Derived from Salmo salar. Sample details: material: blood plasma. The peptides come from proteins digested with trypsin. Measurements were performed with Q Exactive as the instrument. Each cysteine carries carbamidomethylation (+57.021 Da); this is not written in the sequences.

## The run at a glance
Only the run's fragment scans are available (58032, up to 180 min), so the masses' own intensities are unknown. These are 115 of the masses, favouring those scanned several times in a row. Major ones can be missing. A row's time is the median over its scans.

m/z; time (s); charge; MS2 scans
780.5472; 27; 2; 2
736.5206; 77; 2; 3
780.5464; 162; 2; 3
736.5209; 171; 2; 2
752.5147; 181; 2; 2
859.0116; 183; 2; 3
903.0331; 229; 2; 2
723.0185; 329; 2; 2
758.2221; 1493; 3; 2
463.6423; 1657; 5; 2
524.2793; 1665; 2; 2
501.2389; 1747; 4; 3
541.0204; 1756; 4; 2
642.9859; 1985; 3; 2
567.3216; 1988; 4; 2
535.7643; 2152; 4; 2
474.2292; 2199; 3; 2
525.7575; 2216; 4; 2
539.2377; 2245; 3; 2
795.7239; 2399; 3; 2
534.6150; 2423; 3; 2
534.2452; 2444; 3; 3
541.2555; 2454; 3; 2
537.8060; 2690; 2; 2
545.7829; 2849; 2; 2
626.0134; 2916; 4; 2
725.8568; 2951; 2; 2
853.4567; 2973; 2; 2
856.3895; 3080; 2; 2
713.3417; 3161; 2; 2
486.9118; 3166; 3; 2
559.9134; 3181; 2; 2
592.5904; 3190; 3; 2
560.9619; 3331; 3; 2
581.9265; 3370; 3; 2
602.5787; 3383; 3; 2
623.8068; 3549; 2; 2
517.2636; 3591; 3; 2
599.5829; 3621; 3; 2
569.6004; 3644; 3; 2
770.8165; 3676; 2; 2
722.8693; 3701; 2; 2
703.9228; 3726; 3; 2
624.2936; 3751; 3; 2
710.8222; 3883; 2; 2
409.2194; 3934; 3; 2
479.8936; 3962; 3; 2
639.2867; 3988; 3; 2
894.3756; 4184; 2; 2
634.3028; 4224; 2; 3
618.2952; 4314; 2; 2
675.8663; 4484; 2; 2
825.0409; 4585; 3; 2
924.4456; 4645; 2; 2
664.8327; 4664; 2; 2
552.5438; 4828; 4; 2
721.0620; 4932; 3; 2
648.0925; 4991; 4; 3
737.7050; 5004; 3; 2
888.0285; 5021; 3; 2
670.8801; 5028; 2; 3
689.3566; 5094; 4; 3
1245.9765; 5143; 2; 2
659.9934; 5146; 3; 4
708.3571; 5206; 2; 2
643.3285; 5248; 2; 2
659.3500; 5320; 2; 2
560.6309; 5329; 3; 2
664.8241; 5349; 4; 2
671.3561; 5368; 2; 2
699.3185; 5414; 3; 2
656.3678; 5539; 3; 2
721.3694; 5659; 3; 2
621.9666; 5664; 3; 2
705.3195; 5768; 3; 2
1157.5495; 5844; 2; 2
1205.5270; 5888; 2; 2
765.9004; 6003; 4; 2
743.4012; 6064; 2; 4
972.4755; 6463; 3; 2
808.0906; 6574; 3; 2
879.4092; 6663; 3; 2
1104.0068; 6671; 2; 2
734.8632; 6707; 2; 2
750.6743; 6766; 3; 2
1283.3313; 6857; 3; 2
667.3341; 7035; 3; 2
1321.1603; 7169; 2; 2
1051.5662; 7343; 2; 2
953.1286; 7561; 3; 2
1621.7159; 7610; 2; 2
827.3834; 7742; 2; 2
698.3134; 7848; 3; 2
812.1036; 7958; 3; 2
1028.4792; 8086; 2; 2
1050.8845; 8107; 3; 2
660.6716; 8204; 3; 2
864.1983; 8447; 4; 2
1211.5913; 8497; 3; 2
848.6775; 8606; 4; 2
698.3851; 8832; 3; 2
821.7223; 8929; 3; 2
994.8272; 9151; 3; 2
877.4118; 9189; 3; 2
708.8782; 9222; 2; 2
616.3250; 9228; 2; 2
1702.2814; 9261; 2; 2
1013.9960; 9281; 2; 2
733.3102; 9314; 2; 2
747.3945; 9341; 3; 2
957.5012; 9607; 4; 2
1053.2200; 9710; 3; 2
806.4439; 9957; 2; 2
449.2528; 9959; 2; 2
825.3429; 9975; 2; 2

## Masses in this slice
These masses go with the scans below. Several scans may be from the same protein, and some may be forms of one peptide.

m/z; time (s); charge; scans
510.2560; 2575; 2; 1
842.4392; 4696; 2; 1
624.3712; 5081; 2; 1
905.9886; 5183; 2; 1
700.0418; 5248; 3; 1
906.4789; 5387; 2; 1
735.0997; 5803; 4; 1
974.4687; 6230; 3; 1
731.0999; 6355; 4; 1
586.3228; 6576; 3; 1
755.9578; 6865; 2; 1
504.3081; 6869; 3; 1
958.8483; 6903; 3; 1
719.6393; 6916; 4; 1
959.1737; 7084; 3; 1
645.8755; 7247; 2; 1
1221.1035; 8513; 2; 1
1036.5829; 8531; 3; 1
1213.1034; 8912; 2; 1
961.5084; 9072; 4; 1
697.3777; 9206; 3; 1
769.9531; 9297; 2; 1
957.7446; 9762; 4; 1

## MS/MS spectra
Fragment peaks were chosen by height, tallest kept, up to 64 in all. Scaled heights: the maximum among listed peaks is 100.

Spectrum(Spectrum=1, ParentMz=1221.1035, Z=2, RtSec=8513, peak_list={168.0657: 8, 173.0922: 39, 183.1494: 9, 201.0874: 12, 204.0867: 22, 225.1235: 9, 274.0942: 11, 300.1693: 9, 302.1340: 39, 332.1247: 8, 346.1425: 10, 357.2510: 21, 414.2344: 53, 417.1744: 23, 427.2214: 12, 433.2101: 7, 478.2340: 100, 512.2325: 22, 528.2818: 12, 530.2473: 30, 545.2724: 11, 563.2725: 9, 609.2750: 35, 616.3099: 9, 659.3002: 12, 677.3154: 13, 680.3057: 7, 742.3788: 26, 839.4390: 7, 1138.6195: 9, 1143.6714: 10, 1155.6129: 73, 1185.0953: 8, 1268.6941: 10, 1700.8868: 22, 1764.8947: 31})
Putative IDs: {"TAELDFPSFTIPLTDLAMPSM[Oxidation]K": "90%"}
Source protein: Apolipoprotein B-100 isoform X1 (apobb.1, A0A1S3M8X5)
Assigned peaks: 478.23 is y4, 609.28 is y5, 680.31 is y6, 1764.89 is y16, 173.09 is b2, 302.13 is b3, 530.25 is b5, 677.32 is b6, 414.23 is y4-CH4SO, 545.27 is y5-CH4SO, 616.31 is y6-CH4SO, 1155.61 is y11-CH4SO, 1268.69 is y12-CH4SO, 1700.89 is y16-CH4SO, 512.23 is b5-H2O, 659.30 is b6-H2O, 201.09 is int(AE), 427.22 is int(PLTD), 433.21 is int(PSFT)

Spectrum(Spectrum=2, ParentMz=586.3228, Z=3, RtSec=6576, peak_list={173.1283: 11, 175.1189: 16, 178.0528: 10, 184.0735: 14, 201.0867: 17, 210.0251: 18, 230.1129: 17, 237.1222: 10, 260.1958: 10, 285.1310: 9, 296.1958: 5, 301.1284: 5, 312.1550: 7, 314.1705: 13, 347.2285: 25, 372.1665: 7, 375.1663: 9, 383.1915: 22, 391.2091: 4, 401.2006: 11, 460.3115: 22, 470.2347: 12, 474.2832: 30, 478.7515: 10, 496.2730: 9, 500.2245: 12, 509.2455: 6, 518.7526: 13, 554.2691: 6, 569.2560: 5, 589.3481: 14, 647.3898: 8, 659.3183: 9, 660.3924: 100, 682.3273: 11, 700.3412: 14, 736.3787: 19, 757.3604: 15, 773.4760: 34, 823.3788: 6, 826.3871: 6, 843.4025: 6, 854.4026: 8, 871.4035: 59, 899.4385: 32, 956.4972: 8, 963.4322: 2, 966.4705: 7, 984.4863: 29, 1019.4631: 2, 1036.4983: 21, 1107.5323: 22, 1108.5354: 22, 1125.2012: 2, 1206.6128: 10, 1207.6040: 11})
Putative IDs: {"SQFHSLGNLIAELSLK": "99%"}
Source protein: Apolipoprotein B-100 isoform X1 (apobb.1, A0A1S3M8X5)
Assigned peaks: 260.20 is y2, 347.23 is y3, 460.31 is y4, 589.35 is y5, 660.39 is y6, 773.48 is y7, 500.22 is b4, 700.34 is b6, 757.36 is b7, 871.40 is b8, 984.49 is b9, 682.33 is b6-H2O, 966.47 is b9-H2O, 956.50 is a9, 201.09 is int(AE), 314.17 is int(IAE), 372.17 is int(FHS), 401.20 is int(AELS)

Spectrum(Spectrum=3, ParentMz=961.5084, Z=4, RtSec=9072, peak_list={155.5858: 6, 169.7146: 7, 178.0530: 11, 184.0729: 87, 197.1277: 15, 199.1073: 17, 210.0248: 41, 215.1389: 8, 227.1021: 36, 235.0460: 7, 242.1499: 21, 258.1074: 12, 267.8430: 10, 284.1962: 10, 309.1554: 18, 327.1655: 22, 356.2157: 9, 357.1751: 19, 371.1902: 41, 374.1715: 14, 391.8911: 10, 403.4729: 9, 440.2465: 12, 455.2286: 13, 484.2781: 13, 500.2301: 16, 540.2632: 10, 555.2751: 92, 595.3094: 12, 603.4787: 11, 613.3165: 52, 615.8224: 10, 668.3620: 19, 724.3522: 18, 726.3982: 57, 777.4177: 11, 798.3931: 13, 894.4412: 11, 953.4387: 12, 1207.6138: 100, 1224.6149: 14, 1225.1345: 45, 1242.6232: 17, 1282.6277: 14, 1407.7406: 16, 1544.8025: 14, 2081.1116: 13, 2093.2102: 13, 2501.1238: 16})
Putative IDs: {"IQEIEIPTQLDIPEFTILGFHTVPATTISFDDIK with an M+1 precursor": "85%"}
Source protein: Apolipoprotein B-100 isoform X1 (apobb.1, A0A1S3M8X5)
Assigned peaks: 724.35 is y6, 1207.61 is y11, 1407.74 is y13, 1544.80 is y14, 1225.13 is y22^2, 242.15 is b2, 371.19 is b3, 484.28 is b4, 613.32 is b5, 726.40 is b6, 595.31 is b5-H2O, 284.20 is int(ILG), 309.16 is int(PTQ-H2O), 327.17 is int(PTQ), 356.22 is int(IEI), 357.18 is int(QLD), 374.17 is int(PEF), 440.25 is int(IPTQ), 555.28 is int(PTQLD), 668.36 is int(PTQLDI)

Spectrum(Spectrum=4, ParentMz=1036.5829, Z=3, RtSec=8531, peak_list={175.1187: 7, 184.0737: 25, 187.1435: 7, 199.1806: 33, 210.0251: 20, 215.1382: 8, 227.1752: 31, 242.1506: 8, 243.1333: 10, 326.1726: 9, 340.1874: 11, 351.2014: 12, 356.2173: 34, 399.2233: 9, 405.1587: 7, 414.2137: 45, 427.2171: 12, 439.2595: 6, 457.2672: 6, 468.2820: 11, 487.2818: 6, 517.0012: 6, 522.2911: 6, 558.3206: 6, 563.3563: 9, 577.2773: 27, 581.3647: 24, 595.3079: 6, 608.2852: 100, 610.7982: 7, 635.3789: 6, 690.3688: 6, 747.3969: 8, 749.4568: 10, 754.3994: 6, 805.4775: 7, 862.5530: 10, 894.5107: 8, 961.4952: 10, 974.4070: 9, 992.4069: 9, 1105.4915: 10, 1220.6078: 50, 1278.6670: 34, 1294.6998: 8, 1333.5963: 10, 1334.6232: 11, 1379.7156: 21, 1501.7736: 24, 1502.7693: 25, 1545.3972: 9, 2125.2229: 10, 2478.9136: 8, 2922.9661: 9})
Putative IDs: {"LLEITTLQ[Deamidated]IPEIKLPAIPSEISVPCFGK": "35%", "LLEITTLQIPEIKLPAIPSEISVPCFGK with an M+1 precursor": "25%"}
The extra dalton could be deamidation or an isotope peak.
Source protein: Apolipoprotein B-100 isoform X1 (apobb.1, A0A1S3M8X5), if the peptide is right
Assigned peaks for the first candidate: 351.20 is y3, 608.29 is y5, 1220.61 is y11, 610.80 is y11^2, 1501.77 is y14, 227.18 is b2, 356.22 is b3, 199.18 is a2, 340.19 is int(Q[Deamidated]IP), 405.16 is int(PCF), 427.22 is int(IPSE), 457.27 is int(LEIT), 468.28 is int(PEIK), 581.36 is int(PEIKL), 595.31 is int(PAIPSE), 1502.77 is y14 M+1

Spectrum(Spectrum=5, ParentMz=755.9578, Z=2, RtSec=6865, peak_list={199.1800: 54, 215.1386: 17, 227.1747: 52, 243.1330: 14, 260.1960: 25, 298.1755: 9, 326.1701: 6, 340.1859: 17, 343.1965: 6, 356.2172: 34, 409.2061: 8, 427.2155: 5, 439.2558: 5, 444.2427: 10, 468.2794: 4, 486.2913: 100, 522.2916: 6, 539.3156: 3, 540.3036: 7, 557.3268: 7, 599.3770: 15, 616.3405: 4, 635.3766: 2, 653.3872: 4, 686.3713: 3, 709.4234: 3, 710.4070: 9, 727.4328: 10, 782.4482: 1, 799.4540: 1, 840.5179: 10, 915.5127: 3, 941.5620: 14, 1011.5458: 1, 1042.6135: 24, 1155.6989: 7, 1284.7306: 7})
Putative IDs: {"LLEITTLQIPEIK": "99%"}
Source protein: Apolipoprotein B-100 isoform X1 (apobb.1, A0A1S3M8X5)
Assigned peaks: 260.20 is y2, 486.29 is y4, 599.38 is y5, 727.43 is y6, 840.52 is y7, 941.56 is y8, 1042.61 is y9, 1155.70 is y10, 1284.73 is y11, 227.17 is b2, 356.22 is b3, 468.28 is y4-H2O, 709.42 is y6-H2O, 710.41 is y6-NH3, 653.39 is b6-H2O, 199.18 is a2, 215.14 is int(IT), 243.13 is int(LE), 340.19 is int(IPE), 343.20 is int(TLQ), 444.24 is int(TTLQ)

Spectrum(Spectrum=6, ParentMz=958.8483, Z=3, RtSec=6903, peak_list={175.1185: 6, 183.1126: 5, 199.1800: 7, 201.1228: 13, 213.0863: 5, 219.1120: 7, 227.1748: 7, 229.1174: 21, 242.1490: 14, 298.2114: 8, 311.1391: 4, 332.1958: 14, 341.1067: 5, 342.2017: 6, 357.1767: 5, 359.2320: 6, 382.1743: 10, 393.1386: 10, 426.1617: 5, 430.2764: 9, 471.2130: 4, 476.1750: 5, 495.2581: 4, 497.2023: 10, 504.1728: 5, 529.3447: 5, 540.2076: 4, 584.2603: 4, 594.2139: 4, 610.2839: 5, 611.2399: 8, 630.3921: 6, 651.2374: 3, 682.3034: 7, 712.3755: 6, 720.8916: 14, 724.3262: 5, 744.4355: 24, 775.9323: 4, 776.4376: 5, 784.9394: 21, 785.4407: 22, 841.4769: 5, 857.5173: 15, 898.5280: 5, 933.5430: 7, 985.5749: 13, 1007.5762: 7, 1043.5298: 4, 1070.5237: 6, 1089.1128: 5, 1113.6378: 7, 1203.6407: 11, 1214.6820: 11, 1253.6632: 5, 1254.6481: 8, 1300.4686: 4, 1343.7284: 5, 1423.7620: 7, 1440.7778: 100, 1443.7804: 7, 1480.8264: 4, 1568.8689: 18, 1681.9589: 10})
Putative IDs: {"IDLQNDYFAIIKPETQQINTVALAR": "99%"}
Source protein: Apolipoprotein B-100 isoform X1 (apobb.1, A0A1S3M8X5)
Assigned peaks: 175.12 is y1, 430.28 is y4, 529.34 is y5, 630.39 is y6, 744.44 is y7, 857.52 is y8, 985.57 is y9, 1113.64 is y10, 1214.68 is y11, 1343.73 is y12, 1440.78 is y13, 720.89 is y13^2, 1568.87 is y14, 784.94 is y14^2, 1681.96 is y15, 841.48 is y15^2, 933.54 is y17^2, 229.12 is b2, 342.20 is b3, 1423.76 is y13-NH3, 712.38 is y13-NH3^2, 775.93 is y14-H2O^2, 682.30 is b6-NH3, 201.12 is a2, 199.18 is int(II-CO), 219.11 is int(FA), 227.17 is int(II), 242.15 is int(LQ), 298.21 is int(AII), 311.14 is int(YF), 332.20 is int(FAI), 357.18 is int(DLQ), 382.17 is int(YFA), 393.14 is int(NDY), 426.16 is int(DYF), 495.26 is int(YFAI), 497.20 is int(DYFA), 540.21 is int(NDYF), 776.44 is y14-H2O^2 M+1, 785.44 is y14^2 M+1

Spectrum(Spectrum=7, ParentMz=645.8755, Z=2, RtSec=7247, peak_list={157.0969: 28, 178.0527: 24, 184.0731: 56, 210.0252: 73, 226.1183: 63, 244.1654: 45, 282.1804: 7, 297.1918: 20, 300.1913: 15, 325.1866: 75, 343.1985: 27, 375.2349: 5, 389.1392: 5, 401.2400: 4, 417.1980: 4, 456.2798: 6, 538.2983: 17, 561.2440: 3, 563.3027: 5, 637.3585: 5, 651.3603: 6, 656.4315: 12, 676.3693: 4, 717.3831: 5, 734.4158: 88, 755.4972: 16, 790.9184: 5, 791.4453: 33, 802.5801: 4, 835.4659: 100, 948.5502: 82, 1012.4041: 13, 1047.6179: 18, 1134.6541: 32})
Putative IDs: {"[Carbamyl]-ISVITPVYSIR": "90%"}
Source protein: Apolipoprotein B-100 isoform X1 (apobb.1, A0A1S3M8X5)
Assigned peaks: 375.23 is y3, 538.30 is y4, 734.42 is y6, 835.47 is y7, 948.55 is y8, 1047.62 is y9, 1134.65 is y10, 157.10 is b1, 343.20 is b3, 456.28 is b4, 226.12 is b2-H2O, 325.19 is b3-H2O, 282.18 is int(SVI-H2O), 300.19 is int(SVI), 401.24 is int(SVIT)

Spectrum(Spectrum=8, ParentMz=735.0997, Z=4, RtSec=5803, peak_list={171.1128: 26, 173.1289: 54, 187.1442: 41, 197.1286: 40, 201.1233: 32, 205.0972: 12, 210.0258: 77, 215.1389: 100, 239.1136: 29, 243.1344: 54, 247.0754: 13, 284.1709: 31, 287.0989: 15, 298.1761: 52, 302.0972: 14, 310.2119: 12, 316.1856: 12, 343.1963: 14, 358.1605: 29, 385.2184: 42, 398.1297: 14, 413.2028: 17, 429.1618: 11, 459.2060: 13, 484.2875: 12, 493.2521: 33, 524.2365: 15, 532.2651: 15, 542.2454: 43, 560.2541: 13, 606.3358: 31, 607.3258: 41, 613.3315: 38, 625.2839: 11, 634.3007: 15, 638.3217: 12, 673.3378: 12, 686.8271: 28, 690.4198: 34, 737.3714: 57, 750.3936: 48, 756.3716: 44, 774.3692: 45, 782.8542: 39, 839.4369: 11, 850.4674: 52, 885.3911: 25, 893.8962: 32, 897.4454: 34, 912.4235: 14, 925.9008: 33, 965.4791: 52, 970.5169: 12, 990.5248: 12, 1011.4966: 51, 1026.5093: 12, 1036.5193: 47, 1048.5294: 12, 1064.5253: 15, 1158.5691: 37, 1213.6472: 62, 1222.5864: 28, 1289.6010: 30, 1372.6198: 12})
Putative IDs: {"LEDTTITLTVGNDGAM[Oxidation]MFNFHEVTHK": "90%", "LEDTTITLTVGNDGAMM[Oxidation]FNFHEVTHK": "10%"}
The fragments leave the site open.
Source protein: Apolipoprotein B-100 isoform X1 (apobb.1, A0A1S3M8X5)
Assigned peaks for the first candidate: 284.17 is y2, 385.22 is y3, 484.29 is y4, 613.33 is y5, 750.39 is y6, 897.45 is y7, 1011.50 is y8, 1158.57 is y9, 1289.60 is y10, 782.85 is y13^2, 925.90 is y16^2, 243.13 is b2, 358.16 is b3, 459.21 is b4, 560.25 is b5, 673.34 is b6, 893.90 is y16-CH4SO^2, 542.25 is b5-H2O, 756.37 is b7-H2O, 970.52 is b9-H2O, 215.14 is a2, 287.10 is int(GND), 298.18 is int(TTI-H2O), 316.19 is int(TTI)

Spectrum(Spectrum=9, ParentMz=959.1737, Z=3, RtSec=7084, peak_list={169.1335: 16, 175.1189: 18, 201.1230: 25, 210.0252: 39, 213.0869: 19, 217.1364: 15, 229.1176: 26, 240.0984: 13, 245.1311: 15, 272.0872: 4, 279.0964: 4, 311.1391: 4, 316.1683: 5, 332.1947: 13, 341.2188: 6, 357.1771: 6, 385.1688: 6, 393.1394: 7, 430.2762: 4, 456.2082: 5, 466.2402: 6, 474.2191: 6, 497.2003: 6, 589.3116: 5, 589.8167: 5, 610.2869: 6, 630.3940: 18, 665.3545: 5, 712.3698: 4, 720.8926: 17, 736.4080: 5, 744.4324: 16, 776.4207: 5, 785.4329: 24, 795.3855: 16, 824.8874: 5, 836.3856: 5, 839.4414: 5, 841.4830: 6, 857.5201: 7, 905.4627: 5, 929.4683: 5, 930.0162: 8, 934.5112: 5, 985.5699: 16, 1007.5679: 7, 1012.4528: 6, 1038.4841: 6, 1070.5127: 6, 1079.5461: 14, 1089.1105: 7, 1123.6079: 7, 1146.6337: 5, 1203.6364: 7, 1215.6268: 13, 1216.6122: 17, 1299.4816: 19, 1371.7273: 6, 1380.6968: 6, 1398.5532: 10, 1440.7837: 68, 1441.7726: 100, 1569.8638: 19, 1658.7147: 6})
Relative to scan 6, the neutral mass is about 0.98 Da heavier. Recurring here: scan 6's b2, y1, y4, y6, y7, y8 and y9. Moved by the same mass, divided by the ion's charge: scan 6's y13 to 1441.77, y14 to 1569.86, y14^2 to 785.43.
Putative IDs: {"IDLQNDYFAIIKPETQ[Deamidated]QINTVALAR": "75%"}
Source protein: Apolipoprotein B-100 isoform X1 (apobb.1, A0A1S3M8X5), if the peptide is right
Assigned peaks: 175.12 is y1, 430.28 is y4, 630.39 is y6, 744.43 is y7, 857.52 is y8, 985.57 is y9, 1441.77 is y13, 1569.86 is y14, 785.43 is y14^2, 1007.57 is y18^2, 1089.11 is y19^2, 1203.64 is y21^2, 229.12 is b2, 712.37 is y13-H2O^2, 776.42 is y14-H2O^2, 201.12 is a2, 332.19 is int(FAI), 357.18 is int(DLQ), 393.14 is int(NDY), 497.20 is int(DYFA)

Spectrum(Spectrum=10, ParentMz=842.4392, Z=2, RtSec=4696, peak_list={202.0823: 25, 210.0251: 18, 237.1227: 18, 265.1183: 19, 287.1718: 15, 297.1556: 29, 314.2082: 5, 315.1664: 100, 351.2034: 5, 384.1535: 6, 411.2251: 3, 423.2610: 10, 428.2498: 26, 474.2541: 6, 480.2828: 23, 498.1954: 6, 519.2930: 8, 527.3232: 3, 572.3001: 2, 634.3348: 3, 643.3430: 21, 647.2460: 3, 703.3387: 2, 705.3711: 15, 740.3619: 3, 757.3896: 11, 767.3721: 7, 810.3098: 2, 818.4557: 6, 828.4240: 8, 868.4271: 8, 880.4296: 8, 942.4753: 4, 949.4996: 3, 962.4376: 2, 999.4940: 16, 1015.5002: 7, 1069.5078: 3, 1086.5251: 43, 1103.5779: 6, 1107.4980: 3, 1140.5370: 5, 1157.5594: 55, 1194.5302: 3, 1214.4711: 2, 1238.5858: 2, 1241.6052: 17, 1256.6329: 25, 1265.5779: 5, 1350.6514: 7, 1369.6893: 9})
Putative IDs: {"NSLLVASGNANYGYLK": "99%"}
Source protein: Apolipoprotein B-100 isoform X1 (apobb.1, A0A1S3M8X5)
Assigned peaks: 423.26 is y3, 480.28 is y4, 643.34 is y5, 757.39 is y6, 828.42 is y7, 942.48 is y8, 999.49 is y9, 1086.53 is y10, 1157.56 is y11, 1256.63 is y12, 202.08 is b2, 315.17 is b3, 428.25 is b4, 527.32 is b5, 740.36 is y6-NH3, 1069.51 is y10-NH3, 1140.54 is y11-NH3, 297.16 is b3-H2O, 411.23 is b4-NH3, 287.17 is a3, 314.21 is int(SLL), 384.15 is int(YGY), 498.20 is int(NYGY)

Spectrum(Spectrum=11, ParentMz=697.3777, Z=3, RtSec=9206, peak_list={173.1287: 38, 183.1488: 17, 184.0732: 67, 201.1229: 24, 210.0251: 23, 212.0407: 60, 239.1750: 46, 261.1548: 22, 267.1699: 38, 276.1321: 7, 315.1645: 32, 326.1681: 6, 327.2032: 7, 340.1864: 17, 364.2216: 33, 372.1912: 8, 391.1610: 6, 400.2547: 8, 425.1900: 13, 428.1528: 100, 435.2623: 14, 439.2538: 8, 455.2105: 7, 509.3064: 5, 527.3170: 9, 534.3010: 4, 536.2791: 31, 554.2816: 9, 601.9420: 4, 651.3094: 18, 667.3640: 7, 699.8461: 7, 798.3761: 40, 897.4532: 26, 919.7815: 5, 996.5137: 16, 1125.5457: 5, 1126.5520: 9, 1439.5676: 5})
Putative IDs: {"SLNIVIDPIEVVFDFQNK": "99%"}
Source protein: Apolipoprotein B-100 isoform X1 (apobb.1, A0A1S3M8X5)
Assigned peaks: 261.15 is y2, 536.28 is y4, 651.31 is y5, 798.38 is y6, 897.45 is y7, 996.51 is y8, 1125.55 is y9, 201.12 is b2, 315.16 is b3, 527.32 is b5, 372.19 is y3-NH3, 554.28 is y9-H2O^2, 509.31 is b5-H2O, 173.13 is a2, 326.17 is int(IDP), 327.20 is int(NIV), 340.19 is int(PIE), 391.16 is int(DFQ), 439.25 is int(IDPI), 455.21 is int(DPIE)

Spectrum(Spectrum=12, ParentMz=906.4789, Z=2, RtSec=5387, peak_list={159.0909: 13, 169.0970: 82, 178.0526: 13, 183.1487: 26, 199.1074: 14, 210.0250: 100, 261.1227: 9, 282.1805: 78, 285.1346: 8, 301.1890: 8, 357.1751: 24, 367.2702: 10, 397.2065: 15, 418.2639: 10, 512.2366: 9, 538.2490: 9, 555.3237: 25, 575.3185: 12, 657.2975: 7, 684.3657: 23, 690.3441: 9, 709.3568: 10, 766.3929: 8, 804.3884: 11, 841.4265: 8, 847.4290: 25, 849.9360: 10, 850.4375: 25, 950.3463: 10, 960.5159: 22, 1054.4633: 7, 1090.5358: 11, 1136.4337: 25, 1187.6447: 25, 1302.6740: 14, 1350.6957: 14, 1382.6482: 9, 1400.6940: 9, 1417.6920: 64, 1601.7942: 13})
Putative IDs: {"IPAIN[Deamidated]DLNLYEHTGLK": "99%"}
Source protein: Apolipoprotein B-100 isoform X1 (apobb.1, A0A1S3M8X5)
Assigned peaks: 418.26 is y4, 555.32 is y5, 684.37 is y6, 847.43 is y7, 960.52 is y8, 1187.64 is y10, 1302.67 is y11, 1417.69 is y12, 709.36 is y12^2, 849.94 is y15^2, 282.18 is b3, 841.43 is y15-NH3^2, 183.15 is a2, 169.10 is int(PA), 397.21 is int(PAIN[Deamidated]), 512.24 is int(PAIN[Deamidated]D)

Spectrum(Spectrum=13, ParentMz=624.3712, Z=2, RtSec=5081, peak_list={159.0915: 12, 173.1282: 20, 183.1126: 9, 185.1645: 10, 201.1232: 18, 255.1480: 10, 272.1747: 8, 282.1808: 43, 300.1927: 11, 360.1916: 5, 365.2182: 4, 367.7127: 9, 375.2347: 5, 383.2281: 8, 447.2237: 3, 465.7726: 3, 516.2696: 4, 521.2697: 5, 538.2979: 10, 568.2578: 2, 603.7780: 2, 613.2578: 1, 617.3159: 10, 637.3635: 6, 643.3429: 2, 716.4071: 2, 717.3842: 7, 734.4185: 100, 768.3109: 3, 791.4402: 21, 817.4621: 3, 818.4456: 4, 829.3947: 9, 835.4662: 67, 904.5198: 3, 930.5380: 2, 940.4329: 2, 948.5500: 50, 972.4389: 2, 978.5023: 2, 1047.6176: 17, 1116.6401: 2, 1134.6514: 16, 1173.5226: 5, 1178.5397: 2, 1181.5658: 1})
Against scan 7, the neutral mass is about 43.01 Da lighter. Shared peaks include that scan's y3, y4, y6, y7, y8, y9 and y10. Moved by the same mass: that scan's b3 to 300.19.
Putative IDs: {"ISVITPVYSIR": "99%"}
Source protein: Apolipoprotein B-100 isoform X1 (apobb.1, A0A1S3M8X5)
Assigned peaks: 375.23 is y3, 538.30 is y4, 637.36 is y5, 734.42 is y6, 367.71 is y6^2, 835.47 is y7, 948.55 is y8, 1047.62 is y9, 1134.65 is y10, 201.12 is b2, 300.19 is b3, 521.27 is y4-NH3, 716.41 is y6-H2O, 817.46 is y7-H2O, 818.45 is y7-NH3, 930.54 is y8-H2O, 465.77 is y8-H2O^2, 1116.64 is y10-H2O, 183.11 is b2-H2O, 282.18 is b3-H2O, 173.13 is a2, 360.19 is int(PVY), 447.22 is int(PVYS)
Likely interfering peptide: WLSLPDDERPYVYAVHSEQPDTFGHR/5 at m/z 623.70, with 516.27 is y4, 617.32 is y5, 829.39 is y7, 1173.52 is y10

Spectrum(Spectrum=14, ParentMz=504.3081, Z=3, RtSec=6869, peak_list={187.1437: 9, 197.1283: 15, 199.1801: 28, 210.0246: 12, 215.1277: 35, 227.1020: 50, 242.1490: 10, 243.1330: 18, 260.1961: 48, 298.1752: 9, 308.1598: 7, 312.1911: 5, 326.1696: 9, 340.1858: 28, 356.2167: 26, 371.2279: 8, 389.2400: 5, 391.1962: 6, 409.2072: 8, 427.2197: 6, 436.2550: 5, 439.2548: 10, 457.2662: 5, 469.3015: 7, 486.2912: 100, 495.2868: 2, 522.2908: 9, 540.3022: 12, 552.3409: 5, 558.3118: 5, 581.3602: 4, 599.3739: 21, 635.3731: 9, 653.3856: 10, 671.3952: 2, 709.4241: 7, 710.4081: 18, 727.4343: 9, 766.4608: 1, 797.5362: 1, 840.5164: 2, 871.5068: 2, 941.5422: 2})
The same neutral mass as scan 5, at another charge and at about the same time. Recurring here: that scan's b3, y2, y4, y5, y6 and y7.
Putative IDs: {"LLEITTLQIPEIK": "98%"}
Source protein: Apolipoprotein B-100 isoform X1 (apobb.1, A0A1S3M8X5)
Assigned peaks: 260.20 is y2, 389.24 is y3, 486.29 is y4, 599.37 is y5, 727.43 is y6, 840.52 is y7, 356.22 is b3, 469.30 is b4, 671.40 is b6, 371.23 is y3-H2O, 581.36 is y5-H2O, 709.42 is y6-H2O, 710.41 is y6-NH3, 552.34 is b5-H2O, 653.39 is b6-H2O, 199.18 is a2, 227.10 is int(PE), 242.15 is int(LQ), 243.13 is int(LE), 340.19 is int(IPE), 457.27 is int(LEIT)

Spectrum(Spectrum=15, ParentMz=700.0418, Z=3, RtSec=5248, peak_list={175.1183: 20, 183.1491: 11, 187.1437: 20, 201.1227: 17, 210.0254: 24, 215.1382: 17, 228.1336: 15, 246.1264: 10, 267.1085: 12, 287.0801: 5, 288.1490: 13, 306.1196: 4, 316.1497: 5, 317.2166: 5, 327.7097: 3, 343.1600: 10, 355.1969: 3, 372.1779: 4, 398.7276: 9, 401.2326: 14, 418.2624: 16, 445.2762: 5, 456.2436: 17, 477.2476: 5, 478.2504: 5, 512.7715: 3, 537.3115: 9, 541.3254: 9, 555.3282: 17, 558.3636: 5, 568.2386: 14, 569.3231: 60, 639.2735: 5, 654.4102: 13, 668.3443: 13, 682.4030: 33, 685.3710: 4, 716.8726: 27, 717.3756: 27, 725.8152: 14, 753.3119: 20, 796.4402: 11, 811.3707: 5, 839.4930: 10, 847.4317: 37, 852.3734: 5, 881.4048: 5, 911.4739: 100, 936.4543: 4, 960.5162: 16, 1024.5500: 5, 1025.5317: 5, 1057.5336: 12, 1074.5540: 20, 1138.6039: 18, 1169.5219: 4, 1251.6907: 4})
Relative to scan 12, the neutral mass is about 286.16 Da heavier. The peaks in common include that scan's y4, y5, y7 and y8.
Putative IDs: {"MRIPAINDLNLYEHTGLK": "99%"}
Source protein: Apolipoprotein B-100 isoform X1 (apobb.1, A0A1S3M8X5)
Assigned peaks: 317.22 is y3, 418.26 is y4, 555.33 is y5, 847.43 is y7, 960.52 is y8, 1074.55 is y9, 288.15 is b2, 401.23 is b3, 201.12 is b3^2, 569.32 is b5, 682.40 is b6, 796.44 is b7, 398.73 is b7^2, 911.47 is b8, 456.24 is b8^2, 1024.55 is b9, 1138.60 is b10, 1251.69 is b11, 537.31 is y5-H2O, 1057.53 is y9-NH3, 541.33 is a5, 654.41 is a6, 228.13 is int(IN), 267.11 is int(EH), 343.16 is int(IND)

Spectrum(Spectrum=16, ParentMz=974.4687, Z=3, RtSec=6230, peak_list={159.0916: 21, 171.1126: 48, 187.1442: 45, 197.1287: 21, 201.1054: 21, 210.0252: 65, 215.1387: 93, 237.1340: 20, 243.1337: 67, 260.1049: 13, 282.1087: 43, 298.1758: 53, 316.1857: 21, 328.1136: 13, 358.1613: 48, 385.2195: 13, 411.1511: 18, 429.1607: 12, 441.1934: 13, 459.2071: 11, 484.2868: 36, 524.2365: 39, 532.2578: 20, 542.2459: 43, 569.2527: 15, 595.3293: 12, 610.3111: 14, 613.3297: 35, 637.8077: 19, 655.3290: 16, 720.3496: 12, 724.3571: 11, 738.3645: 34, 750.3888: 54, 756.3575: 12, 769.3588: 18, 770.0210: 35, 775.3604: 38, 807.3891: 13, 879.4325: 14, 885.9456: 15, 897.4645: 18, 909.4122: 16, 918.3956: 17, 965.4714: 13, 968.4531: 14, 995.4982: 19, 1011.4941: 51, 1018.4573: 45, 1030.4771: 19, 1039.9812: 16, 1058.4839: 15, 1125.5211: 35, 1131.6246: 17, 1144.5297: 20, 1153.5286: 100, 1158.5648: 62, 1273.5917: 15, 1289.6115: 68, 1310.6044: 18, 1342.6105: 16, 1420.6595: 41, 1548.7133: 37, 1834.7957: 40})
Relative to scan 8, the neutral mass is about 15.99 Da lighter. Recurring here: scan 8's y3, y4, y5, y6, y7, y8, y9 and y10.
Putative IDs: {"LEDTTITLTVGNDGAMMFNFHEVTHK": "99%"}
Source protein: Apolipoprotein B-100 isoform X1 (apobb.1, A0A1S3M8X5)
Assigned peaks: 385.22 is y3, 484.29 is y4, 613.33 is y5, 750.39 is y6, 897.46 is y7, 1011.49 is y8, 1158.56 is y9, 1289.61 is y10, 1420.66 is y11, 1548.71 is y13, 1834.80 is y16, 243.13 is b2, 358.16 is b3, 459.21 is b4, 441.19 is b4-H2O, 542.25 is b5-H2O, 655.33 is b6-H2O, 1310.60 is b24-H2O^2, 215.14 is a2, 968.45 is p-H2O^3, 260.10 is int(GAM), 298.18 is int(TTI-H2O), 316.19 is int(TTI)

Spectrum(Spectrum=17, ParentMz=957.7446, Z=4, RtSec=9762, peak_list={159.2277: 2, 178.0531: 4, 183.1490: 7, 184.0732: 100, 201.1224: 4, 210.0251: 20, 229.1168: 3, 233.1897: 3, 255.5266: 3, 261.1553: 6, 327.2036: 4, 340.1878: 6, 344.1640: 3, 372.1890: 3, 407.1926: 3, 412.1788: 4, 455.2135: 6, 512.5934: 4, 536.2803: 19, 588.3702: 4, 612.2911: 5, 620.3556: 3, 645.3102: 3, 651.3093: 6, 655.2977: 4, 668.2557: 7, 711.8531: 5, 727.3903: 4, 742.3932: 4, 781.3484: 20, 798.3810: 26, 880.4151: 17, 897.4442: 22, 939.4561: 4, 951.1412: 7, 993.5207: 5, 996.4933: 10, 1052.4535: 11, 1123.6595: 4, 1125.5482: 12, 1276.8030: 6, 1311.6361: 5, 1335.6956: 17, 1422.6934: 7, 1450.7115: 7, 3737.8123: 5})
Putative IDs: {"ANHDTELVGDLSGILSNSLNIVIDPIEVVFDFQNK with an M+2 precursor": "75%", "ANHDTELVGDLSGILSN[Deamidated]SLNIVIDPIEVVFDFQNK with an M+1 precursor": "5%", "ANHDTELVGDLSGILSNSLN[Deamidated]IVIDPIEVVFDFQNK with an M+1 precursor": "5%"}
The extra dalton could be deamidation or an isotope peak.
Source protein: Apolipoprotein B-100 isoform X1 (apobb.1, A0A1S3M8X5)
Assigned peaks for the first candidate: 261.16 is y2, 536.28 is y4, 651.31 is y5, 798.38 is y6, 897.44 is y7, 1125.55 is y9, 1335.70 is y11, 1450.71 is y12, 668.26 is b6, 781.35 is b7, 880.42 is b8, 1052.45 is b10, 655.30 is b13^2, 1422.69 is b14, 711.85 is b14^2, 372.19 is y3-NH3, 993.52 is y17-NH3^2, 201.12 is int(LS), 229.12 is int(DL), 327.20 is int(NIV), 340.19 is int(PIE), 455.21 is int(DPIE)

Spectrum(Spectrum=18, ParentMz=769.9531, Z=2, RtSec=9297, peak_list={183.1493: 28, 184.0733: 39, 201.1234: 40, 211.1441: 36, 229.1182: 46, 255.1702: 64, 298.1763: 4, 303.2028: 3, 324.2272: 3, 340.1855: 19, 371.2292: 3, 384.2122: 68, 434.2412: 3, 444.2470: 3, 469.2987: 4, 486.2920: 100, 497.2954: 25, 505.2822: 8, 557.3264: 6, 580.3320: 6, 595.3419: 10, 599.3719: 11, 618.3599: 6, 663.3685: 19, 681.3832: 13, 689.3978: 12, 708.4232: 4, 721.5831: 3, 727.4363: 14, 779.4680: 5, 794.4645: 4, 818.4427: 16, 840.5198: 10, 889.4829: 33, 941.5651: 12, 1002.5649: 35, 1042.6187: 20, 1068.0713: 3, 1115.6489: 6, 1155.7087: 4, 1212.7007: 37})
Against scan 14, the neutral mass is about 27.99 Da heavier. The peaks in common include scan 14's y4, y5, y6 and y7. Moved by the same mass: that scan's b3 to 384.21, b4 to 497.30.
Putative IDs: {"[Formyl]-LLEITTLQIPEIK": "90%"}
Source protein: Apolipoprotein B-100 isoform X1 (apobb.1, A0A1S3M8X5)
Assigned peaks: 486.29 is y4, 599.37 is y5, 727.44 is y6, 840.52 is y7, 941.57 is y8, 1042.62 is y9, 1155.71 is y10, 255.17 is b2, 384.21 is b3, 497.30 is b4, 371.23 is y3-H2O, 580.33 is b5-H2O, 681.38 is b6-H2O, 794.46 is b7-H2O, 469.30 is a4, 183.15 is int(IP-CO), 211.14 is int(IP), 340.19 is int(IPE), 444.25 is int(TTLQ)

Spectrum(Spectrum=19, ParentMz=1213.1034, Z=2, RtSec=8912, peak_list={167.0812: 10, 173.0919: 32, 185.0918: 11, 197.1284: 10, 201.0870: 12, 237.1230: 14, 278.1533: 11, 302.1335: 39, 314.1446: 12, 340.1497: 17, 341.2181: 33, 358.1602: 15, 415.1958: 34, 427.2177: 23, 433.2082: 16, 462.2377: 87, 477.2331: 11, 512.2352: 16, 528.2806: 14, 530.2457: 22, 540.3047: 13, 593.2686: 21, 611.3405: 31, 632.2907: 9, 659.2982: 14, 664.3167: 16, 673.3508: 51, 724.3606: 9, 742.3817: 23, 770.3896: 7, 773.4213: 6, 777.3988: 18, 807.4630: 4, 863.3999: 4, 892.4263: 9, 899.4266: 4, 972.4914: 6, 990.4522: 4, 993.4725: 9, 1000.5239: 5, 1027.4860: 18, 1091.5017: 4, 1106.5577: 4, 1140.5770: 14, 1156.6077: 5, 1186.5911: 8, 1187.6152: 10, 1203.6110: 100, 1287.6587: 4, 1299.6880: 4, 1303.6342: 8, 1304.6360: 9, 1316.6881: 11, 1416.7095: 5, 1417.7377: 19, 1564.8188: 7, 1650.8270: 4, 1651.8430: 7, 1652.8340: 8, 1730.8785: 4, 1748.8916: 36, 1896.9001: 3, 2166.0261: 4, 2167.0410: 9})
Against scan 1, this peptide measures about 16.00 Da lighter. Shared peaks include that scan's b2, b3 and b5. Shifted by that mass: that scan's y4 to 462.24, y6 to 664.32, y16 to 1748.89.
Putative IDs: {"TAELDFPSFTIPLTDLAMPSMK": "99%"}
Source protein: Apolipoprotein B-100 isoform X1 (apobb.1, A0A1S3M8X5)
Assigned peaks: 278.15 is y2, 462.24 is y4, 664.32 is y6, 777.40 is y7, 892.43 is y8, 993.47 is y9, 1106.56 is y10, 1203.61 is y11, 1316.69 is y12, 1417.74 is y13, 1564.82 is y14, 1651.84 is y15, 1748.89 is y16, 173.09 is b2, 302.13 is b3, 530.25 is b5, 1186.59 is y11-NH3, 1730.88 is y16-H2O, 512.24 is b5-H2O, 659.30 is b6-H2O, 990.45 is b9-H2O, 1091.50 is b10-H2O, 167.08 is int(PS-H2O), 185.09 is int(PS), 201.09 is int(AE), 340.15 is int(ELD-H2O), 358.16 is int(ELD), 427.22 is int(PLTD), 433.21 is int(PSFT), 540.30 is int(PLTDL), 611.34 is int(PLTDLA), 1652.83 is y15 M+1

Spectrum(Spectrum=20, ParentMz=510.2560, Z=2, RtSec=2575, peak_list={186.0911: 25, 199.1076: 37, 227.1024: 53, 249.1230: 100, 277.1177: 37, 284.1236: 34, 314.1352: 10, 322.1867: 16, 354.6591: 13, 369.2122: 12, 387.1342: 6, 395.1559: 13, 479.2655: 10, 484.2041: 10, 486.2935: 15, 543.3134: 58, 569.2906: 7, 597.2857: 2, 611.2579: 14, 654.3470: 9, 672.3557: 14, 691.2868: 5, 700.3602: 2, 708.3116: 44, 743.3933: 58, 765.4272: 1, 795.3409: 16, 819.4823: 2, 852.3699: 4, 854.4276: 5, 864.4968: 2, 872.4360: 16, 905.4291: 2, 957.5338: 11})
Putative IDs: {"FEAEGPEIK": "99%"}
Source protein: Apolipoprotein B-100 isoform X1 (apobb.1, A0A1S3M8X5)
Assigned peaks: 486.29 is y4, 543.31 is y5, 672.36 is y6, 743.39 is y7, 872.44 is y8, 277.12 is b2, 654.35 is y6-H2O, 854.43 is y8-H2O, 249.12 is a2, 199.11 is int(PE-CO), 227.10 is int(PE), 284.12 is int(EGP)

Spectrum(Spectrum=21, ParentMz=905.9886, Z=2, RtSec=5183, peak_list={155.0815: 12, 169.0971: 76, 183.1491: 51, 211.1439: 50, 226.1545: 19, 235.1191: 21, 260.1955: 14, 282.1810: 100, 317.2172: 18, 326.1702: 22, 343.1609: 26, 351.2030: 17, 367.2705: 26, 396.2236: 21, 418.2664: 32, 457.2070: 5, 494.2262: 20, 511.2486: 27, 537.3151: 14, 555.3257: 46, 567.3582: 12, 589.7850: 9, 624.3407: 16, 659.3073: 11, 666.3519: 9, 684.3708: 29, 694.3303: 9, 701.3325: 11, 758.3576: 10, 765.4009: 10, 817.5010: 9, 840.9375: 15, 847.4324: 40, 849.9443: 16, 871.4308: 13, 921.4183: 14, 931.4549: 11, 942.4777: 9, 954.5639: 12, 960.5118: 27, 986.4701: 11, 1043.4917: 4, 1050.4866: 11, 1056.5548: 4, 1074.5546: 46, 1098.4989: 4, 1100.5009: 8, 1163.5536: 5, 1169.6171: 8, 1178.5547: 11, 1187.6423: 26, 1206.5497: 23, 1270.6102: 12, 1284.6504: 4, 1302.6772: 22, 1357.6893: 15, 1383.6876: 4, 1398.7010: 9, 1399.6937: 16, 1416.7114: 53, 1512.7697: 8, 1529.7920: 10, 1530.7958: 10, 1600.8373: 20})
Relative to scan 12, the neutral mass is about 0.98 Da lighter. Recurring here: scan 12's b3, y4, y5, y6, y7, y8, y10 and y11. Moved by the same mass: scan 12's y12 to 1416.71.
Putative IDs: {"IPAINDLNLYEHTGLK": "99%"}
Source protein: Apolipoprotein B-100 isoform X1 (apobb.1, A0A1S3M8X5)
Assigned peaks: 260.20 is y2, 317.22 is y3, 418.27 is y4, 555.33 is y5, 684.37 is y6, 847.43 is y7, 960.51 is y8, 1074.55 is y9, 1187.64 is y10, 1302.68 is y11, 1416.71 is y12, 1529.79 is y13, 765.40 is y13^2, 1600.84 is y14, 211.14 is b2, 282.18 is b3, 624.34 is b6, 537.32 is y5-H2O, 666.35 is y6-H2O, 1056.55 is y9-H2O, 1169.62 is y10-H2O, 1284.65 is y11-H2O, 1398.70 is y12-H2O, 1399.69 is y12-NH3, 1512.77 is y13-NH3, 840.94 is y15-NH3^2, 183.15 is a2, 169.10 is int(PA), 343.16 is int(IND), 396.22 is int(PAIN), 457.21 is int(NDLN), 511.25 is int(PAIND), 1530.80 is y13 M+1

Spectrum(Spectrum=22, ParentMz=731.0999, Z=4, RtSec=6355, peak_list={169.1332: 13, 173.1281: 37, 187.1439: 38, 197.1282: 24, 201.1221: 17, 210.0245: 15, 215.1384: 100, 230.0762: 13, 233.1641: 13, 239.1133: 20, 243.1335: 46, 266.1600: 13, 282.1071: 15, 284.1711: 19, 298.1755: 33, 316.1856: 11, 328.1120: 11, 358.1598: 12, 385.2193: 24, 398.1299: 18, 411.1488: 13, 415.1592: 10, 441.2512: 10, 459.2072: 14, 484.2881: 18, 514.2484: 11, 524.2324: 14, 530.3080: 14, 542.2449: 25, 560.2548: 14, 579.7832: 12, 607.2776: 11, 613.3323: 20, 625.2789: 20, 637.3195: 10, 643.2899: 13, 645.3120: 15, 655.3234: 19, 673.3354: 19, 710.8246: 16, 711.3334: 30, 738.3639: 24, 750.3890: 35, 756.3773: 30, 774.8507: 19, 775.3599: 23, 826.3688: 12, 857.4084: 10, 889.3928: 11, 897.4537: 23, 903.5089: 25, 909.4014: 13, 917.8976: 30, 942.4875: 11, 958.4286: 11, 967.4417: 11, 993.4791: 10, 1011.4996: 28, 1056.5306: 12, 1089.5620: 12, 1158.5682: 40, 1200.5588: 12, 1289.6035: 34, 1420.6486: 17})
The same neutral mass as scan 16, at another charge, but 2 min later. The peaks in common include that scan's y4, y5, y6, y7, y8, y9, y10 and y11.
Putative IDs: {"LEDTTITLTVGNDGAMMFNFHEVTHK": "99%"}
Source protein: Apolipoprotein B-100 isoform X1 (apobb.1, A0A1S3M8X5)
Assigned peaks: 284.17 is y2, 385.22 is y3, 484.29 is y4, 613.33 is y5, 750.39 is y6, 897.45 is y7, 1011.50 is y8, 1158.57 is y9, 579.78 is y9^2, 1289.60 is y10, 645.31 is y10^2, 1420.65 is y11, 710.82 is y11^2, 774.85 is y13^2, 889.39 is y15^2, 917.90 is y16^2, 967.44 is y17^2, 243.13 is b2, 358.16 is b3, 459.21 is b4, 560.25 is b5, 673.34 is b6, 266.16 is y2-H2O, 993.48 is y8-H2O, 909.40 is y16-NH3^2, 958.43 is y17-H2O^2, 542.24 is b5-H2O, 655.32 is b6-H2O, 756.38 is b7-H2O, 215.14 is a2, 173.13 is int(TV-CO), 201.12 is int(TV), 230.08 is int(ND), 239.11 is int(TH), 298.18 is int(TTI-H2O), 316.19 is int(TTI)

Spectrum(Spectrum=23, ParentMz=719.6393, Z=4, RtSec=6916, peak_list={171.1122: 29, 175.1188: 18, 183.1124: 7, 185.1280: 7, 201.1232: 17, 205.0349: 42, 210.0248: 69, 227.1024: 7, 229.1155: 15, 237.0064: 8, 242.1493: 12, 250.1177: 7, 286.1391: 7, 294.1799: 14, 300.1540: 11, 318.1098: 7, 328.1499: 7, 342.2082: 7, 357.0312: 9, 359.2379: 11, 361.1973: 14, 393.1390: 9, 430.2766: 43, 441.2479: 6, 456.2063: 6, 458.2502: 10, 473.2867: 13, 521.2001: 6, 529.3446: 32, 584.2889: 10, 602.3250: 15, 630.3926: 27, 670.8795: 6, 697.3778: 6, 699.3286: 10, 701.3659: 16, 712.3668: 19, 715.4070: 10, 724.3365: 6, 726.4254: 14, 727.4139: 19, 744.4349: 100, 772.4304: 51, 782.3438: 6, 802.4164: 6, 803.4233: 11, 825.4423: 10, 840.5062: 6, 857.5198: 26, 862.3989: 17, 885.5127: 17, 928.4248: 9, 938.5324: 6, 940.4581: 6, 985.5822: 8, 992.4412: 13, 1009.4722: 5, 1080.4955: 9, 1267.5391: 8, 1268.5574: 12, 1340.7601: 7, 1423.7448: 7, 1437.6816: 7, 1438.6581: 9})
Putative IDs: {"IDLQNDYFAIIKPETQQINTVALAR with an M+1 precursor": "98%"}
Source protein: Apolipoprotein B-100 isoform X1 (apobb.1, A0A1S3M8X5)
Assigned peaks: 175.12 is y1, 359.24 is y3, 430.28 is y4, 529.34 is y5, 630.39 is y6, 744.43 is y7, 857.52 is y8, 985.58 is y9, 229.12 is b2, 342.21 is b3, 699.33 is b6, 862.40 is b7, 1009.47 is b8, 1080.50 is b9, 726.43 is y7-H2O, 727.41 is y7-NH3, 840.51 is y8-NH3, 1423.74 is y13-NH3, 992.44 is b8-NH3, 201.12 is a2, 171.11 is int(VA), 185.13 is int(AI), 227.10 is int(PE), 242.15 is int(LQ), 328.15 is int(PET), 393.14 is int(NDY), 456.21 is int(PETQ), 521.20 is int(QNDY)

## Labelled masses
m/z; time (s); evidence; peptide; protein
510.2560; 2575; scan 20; FEAEGPEIK; apobb.1
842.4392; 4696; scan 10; NSLLVASGNANYGYLK; apobb.1
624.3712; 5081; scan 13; ISVITPVYSIR; apobb.1
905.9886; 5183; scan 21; IPAINDLNLYEHTGLK; apobb.1
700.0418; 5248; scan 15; MRIPAINDLNLYEHTGLK; apobb.1
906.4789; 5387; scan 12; IPAIN[Deamidated]DLNLYEHTGLK; apobb.1
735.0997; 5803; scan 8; LEDTTITLTVGNDGAM[Oxidation]MFNFHEVTHK (site uncertain); apobb.1
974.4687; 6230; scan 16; LEDTTITLTVGNDGAMMFNFHEVTHK; apobb.1
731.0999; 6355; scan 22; LEDTTITLTVGNDGAMMFNFHEVTHK; apobb.1
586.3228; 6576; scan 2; SQFHSLGNLIAELSLK; apobb.1
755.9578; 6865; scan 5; LLEITTLQIPEIK; apobb.1
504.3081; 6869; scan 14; LLEITTLQIPEIK; apobb.1
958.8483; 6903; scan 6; IDLQNDYFAIIKPETQQINTVALAR; apobb.1
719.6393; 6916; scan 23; IDLQNDYFAIIKPETQQINTVALAR with an M+1 precursor; apobb.1
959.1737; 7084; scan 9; IDLQNDYFAIIKPETQ[Deamidated]QINTVALAR (uncertain); apobb.1, if the peptide is right
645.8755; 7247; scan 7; [Carbamyl]-ISVITPVYSIR; apobb.1
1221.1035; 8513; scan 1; TAELDFPSFTIPLTDLAMPSM[Oxidation]K; apobb.1
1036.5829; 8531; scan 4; LLEITTLQ[Deamidated]IPEIKLPAIPSEISVPCFGK (only a guess); apobb.1, if the peptide is right
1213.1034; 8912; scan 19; TAELDFPSFTIPLTDLAMPSMK; apobb.1
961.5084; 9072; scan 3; IQEIEIPTQLDIPEFTILGFHTVPATTISFDDIK with an M+1 precursor; apobb.1
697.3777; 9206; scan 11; SLNIVIDPIEVVFDFQNK; apobb.1
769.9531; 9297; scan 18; [Formyl]-LLEITTLQIPEIK; apobb.1
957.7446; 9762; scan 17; ANHDTELVGDLSGILSNSLNIVIDPIEVVFDFQNK with an M+2 precursor (uncertain); apobb.1

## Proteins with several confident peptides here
- Scans 1, 2, 3, 5, 6, 7, 8, 10, 11, 12, 13, 14, 15, 16, 17, 18, 19, 20, 21, 22 and 23: 13 peptides of Apolipoprotein B-100 isoform X1 (apobb.1, A0A1S3M8X5). These scans cover residues 2450-2471, 2477-2510, 2571-2583, 2603-2613, 2756-2781, 2828-2852, 2857-2891, 2906-2930, 2980-2997 and 3018-3033 of its 3630 residues. Scans 4 and 9 may belong here too.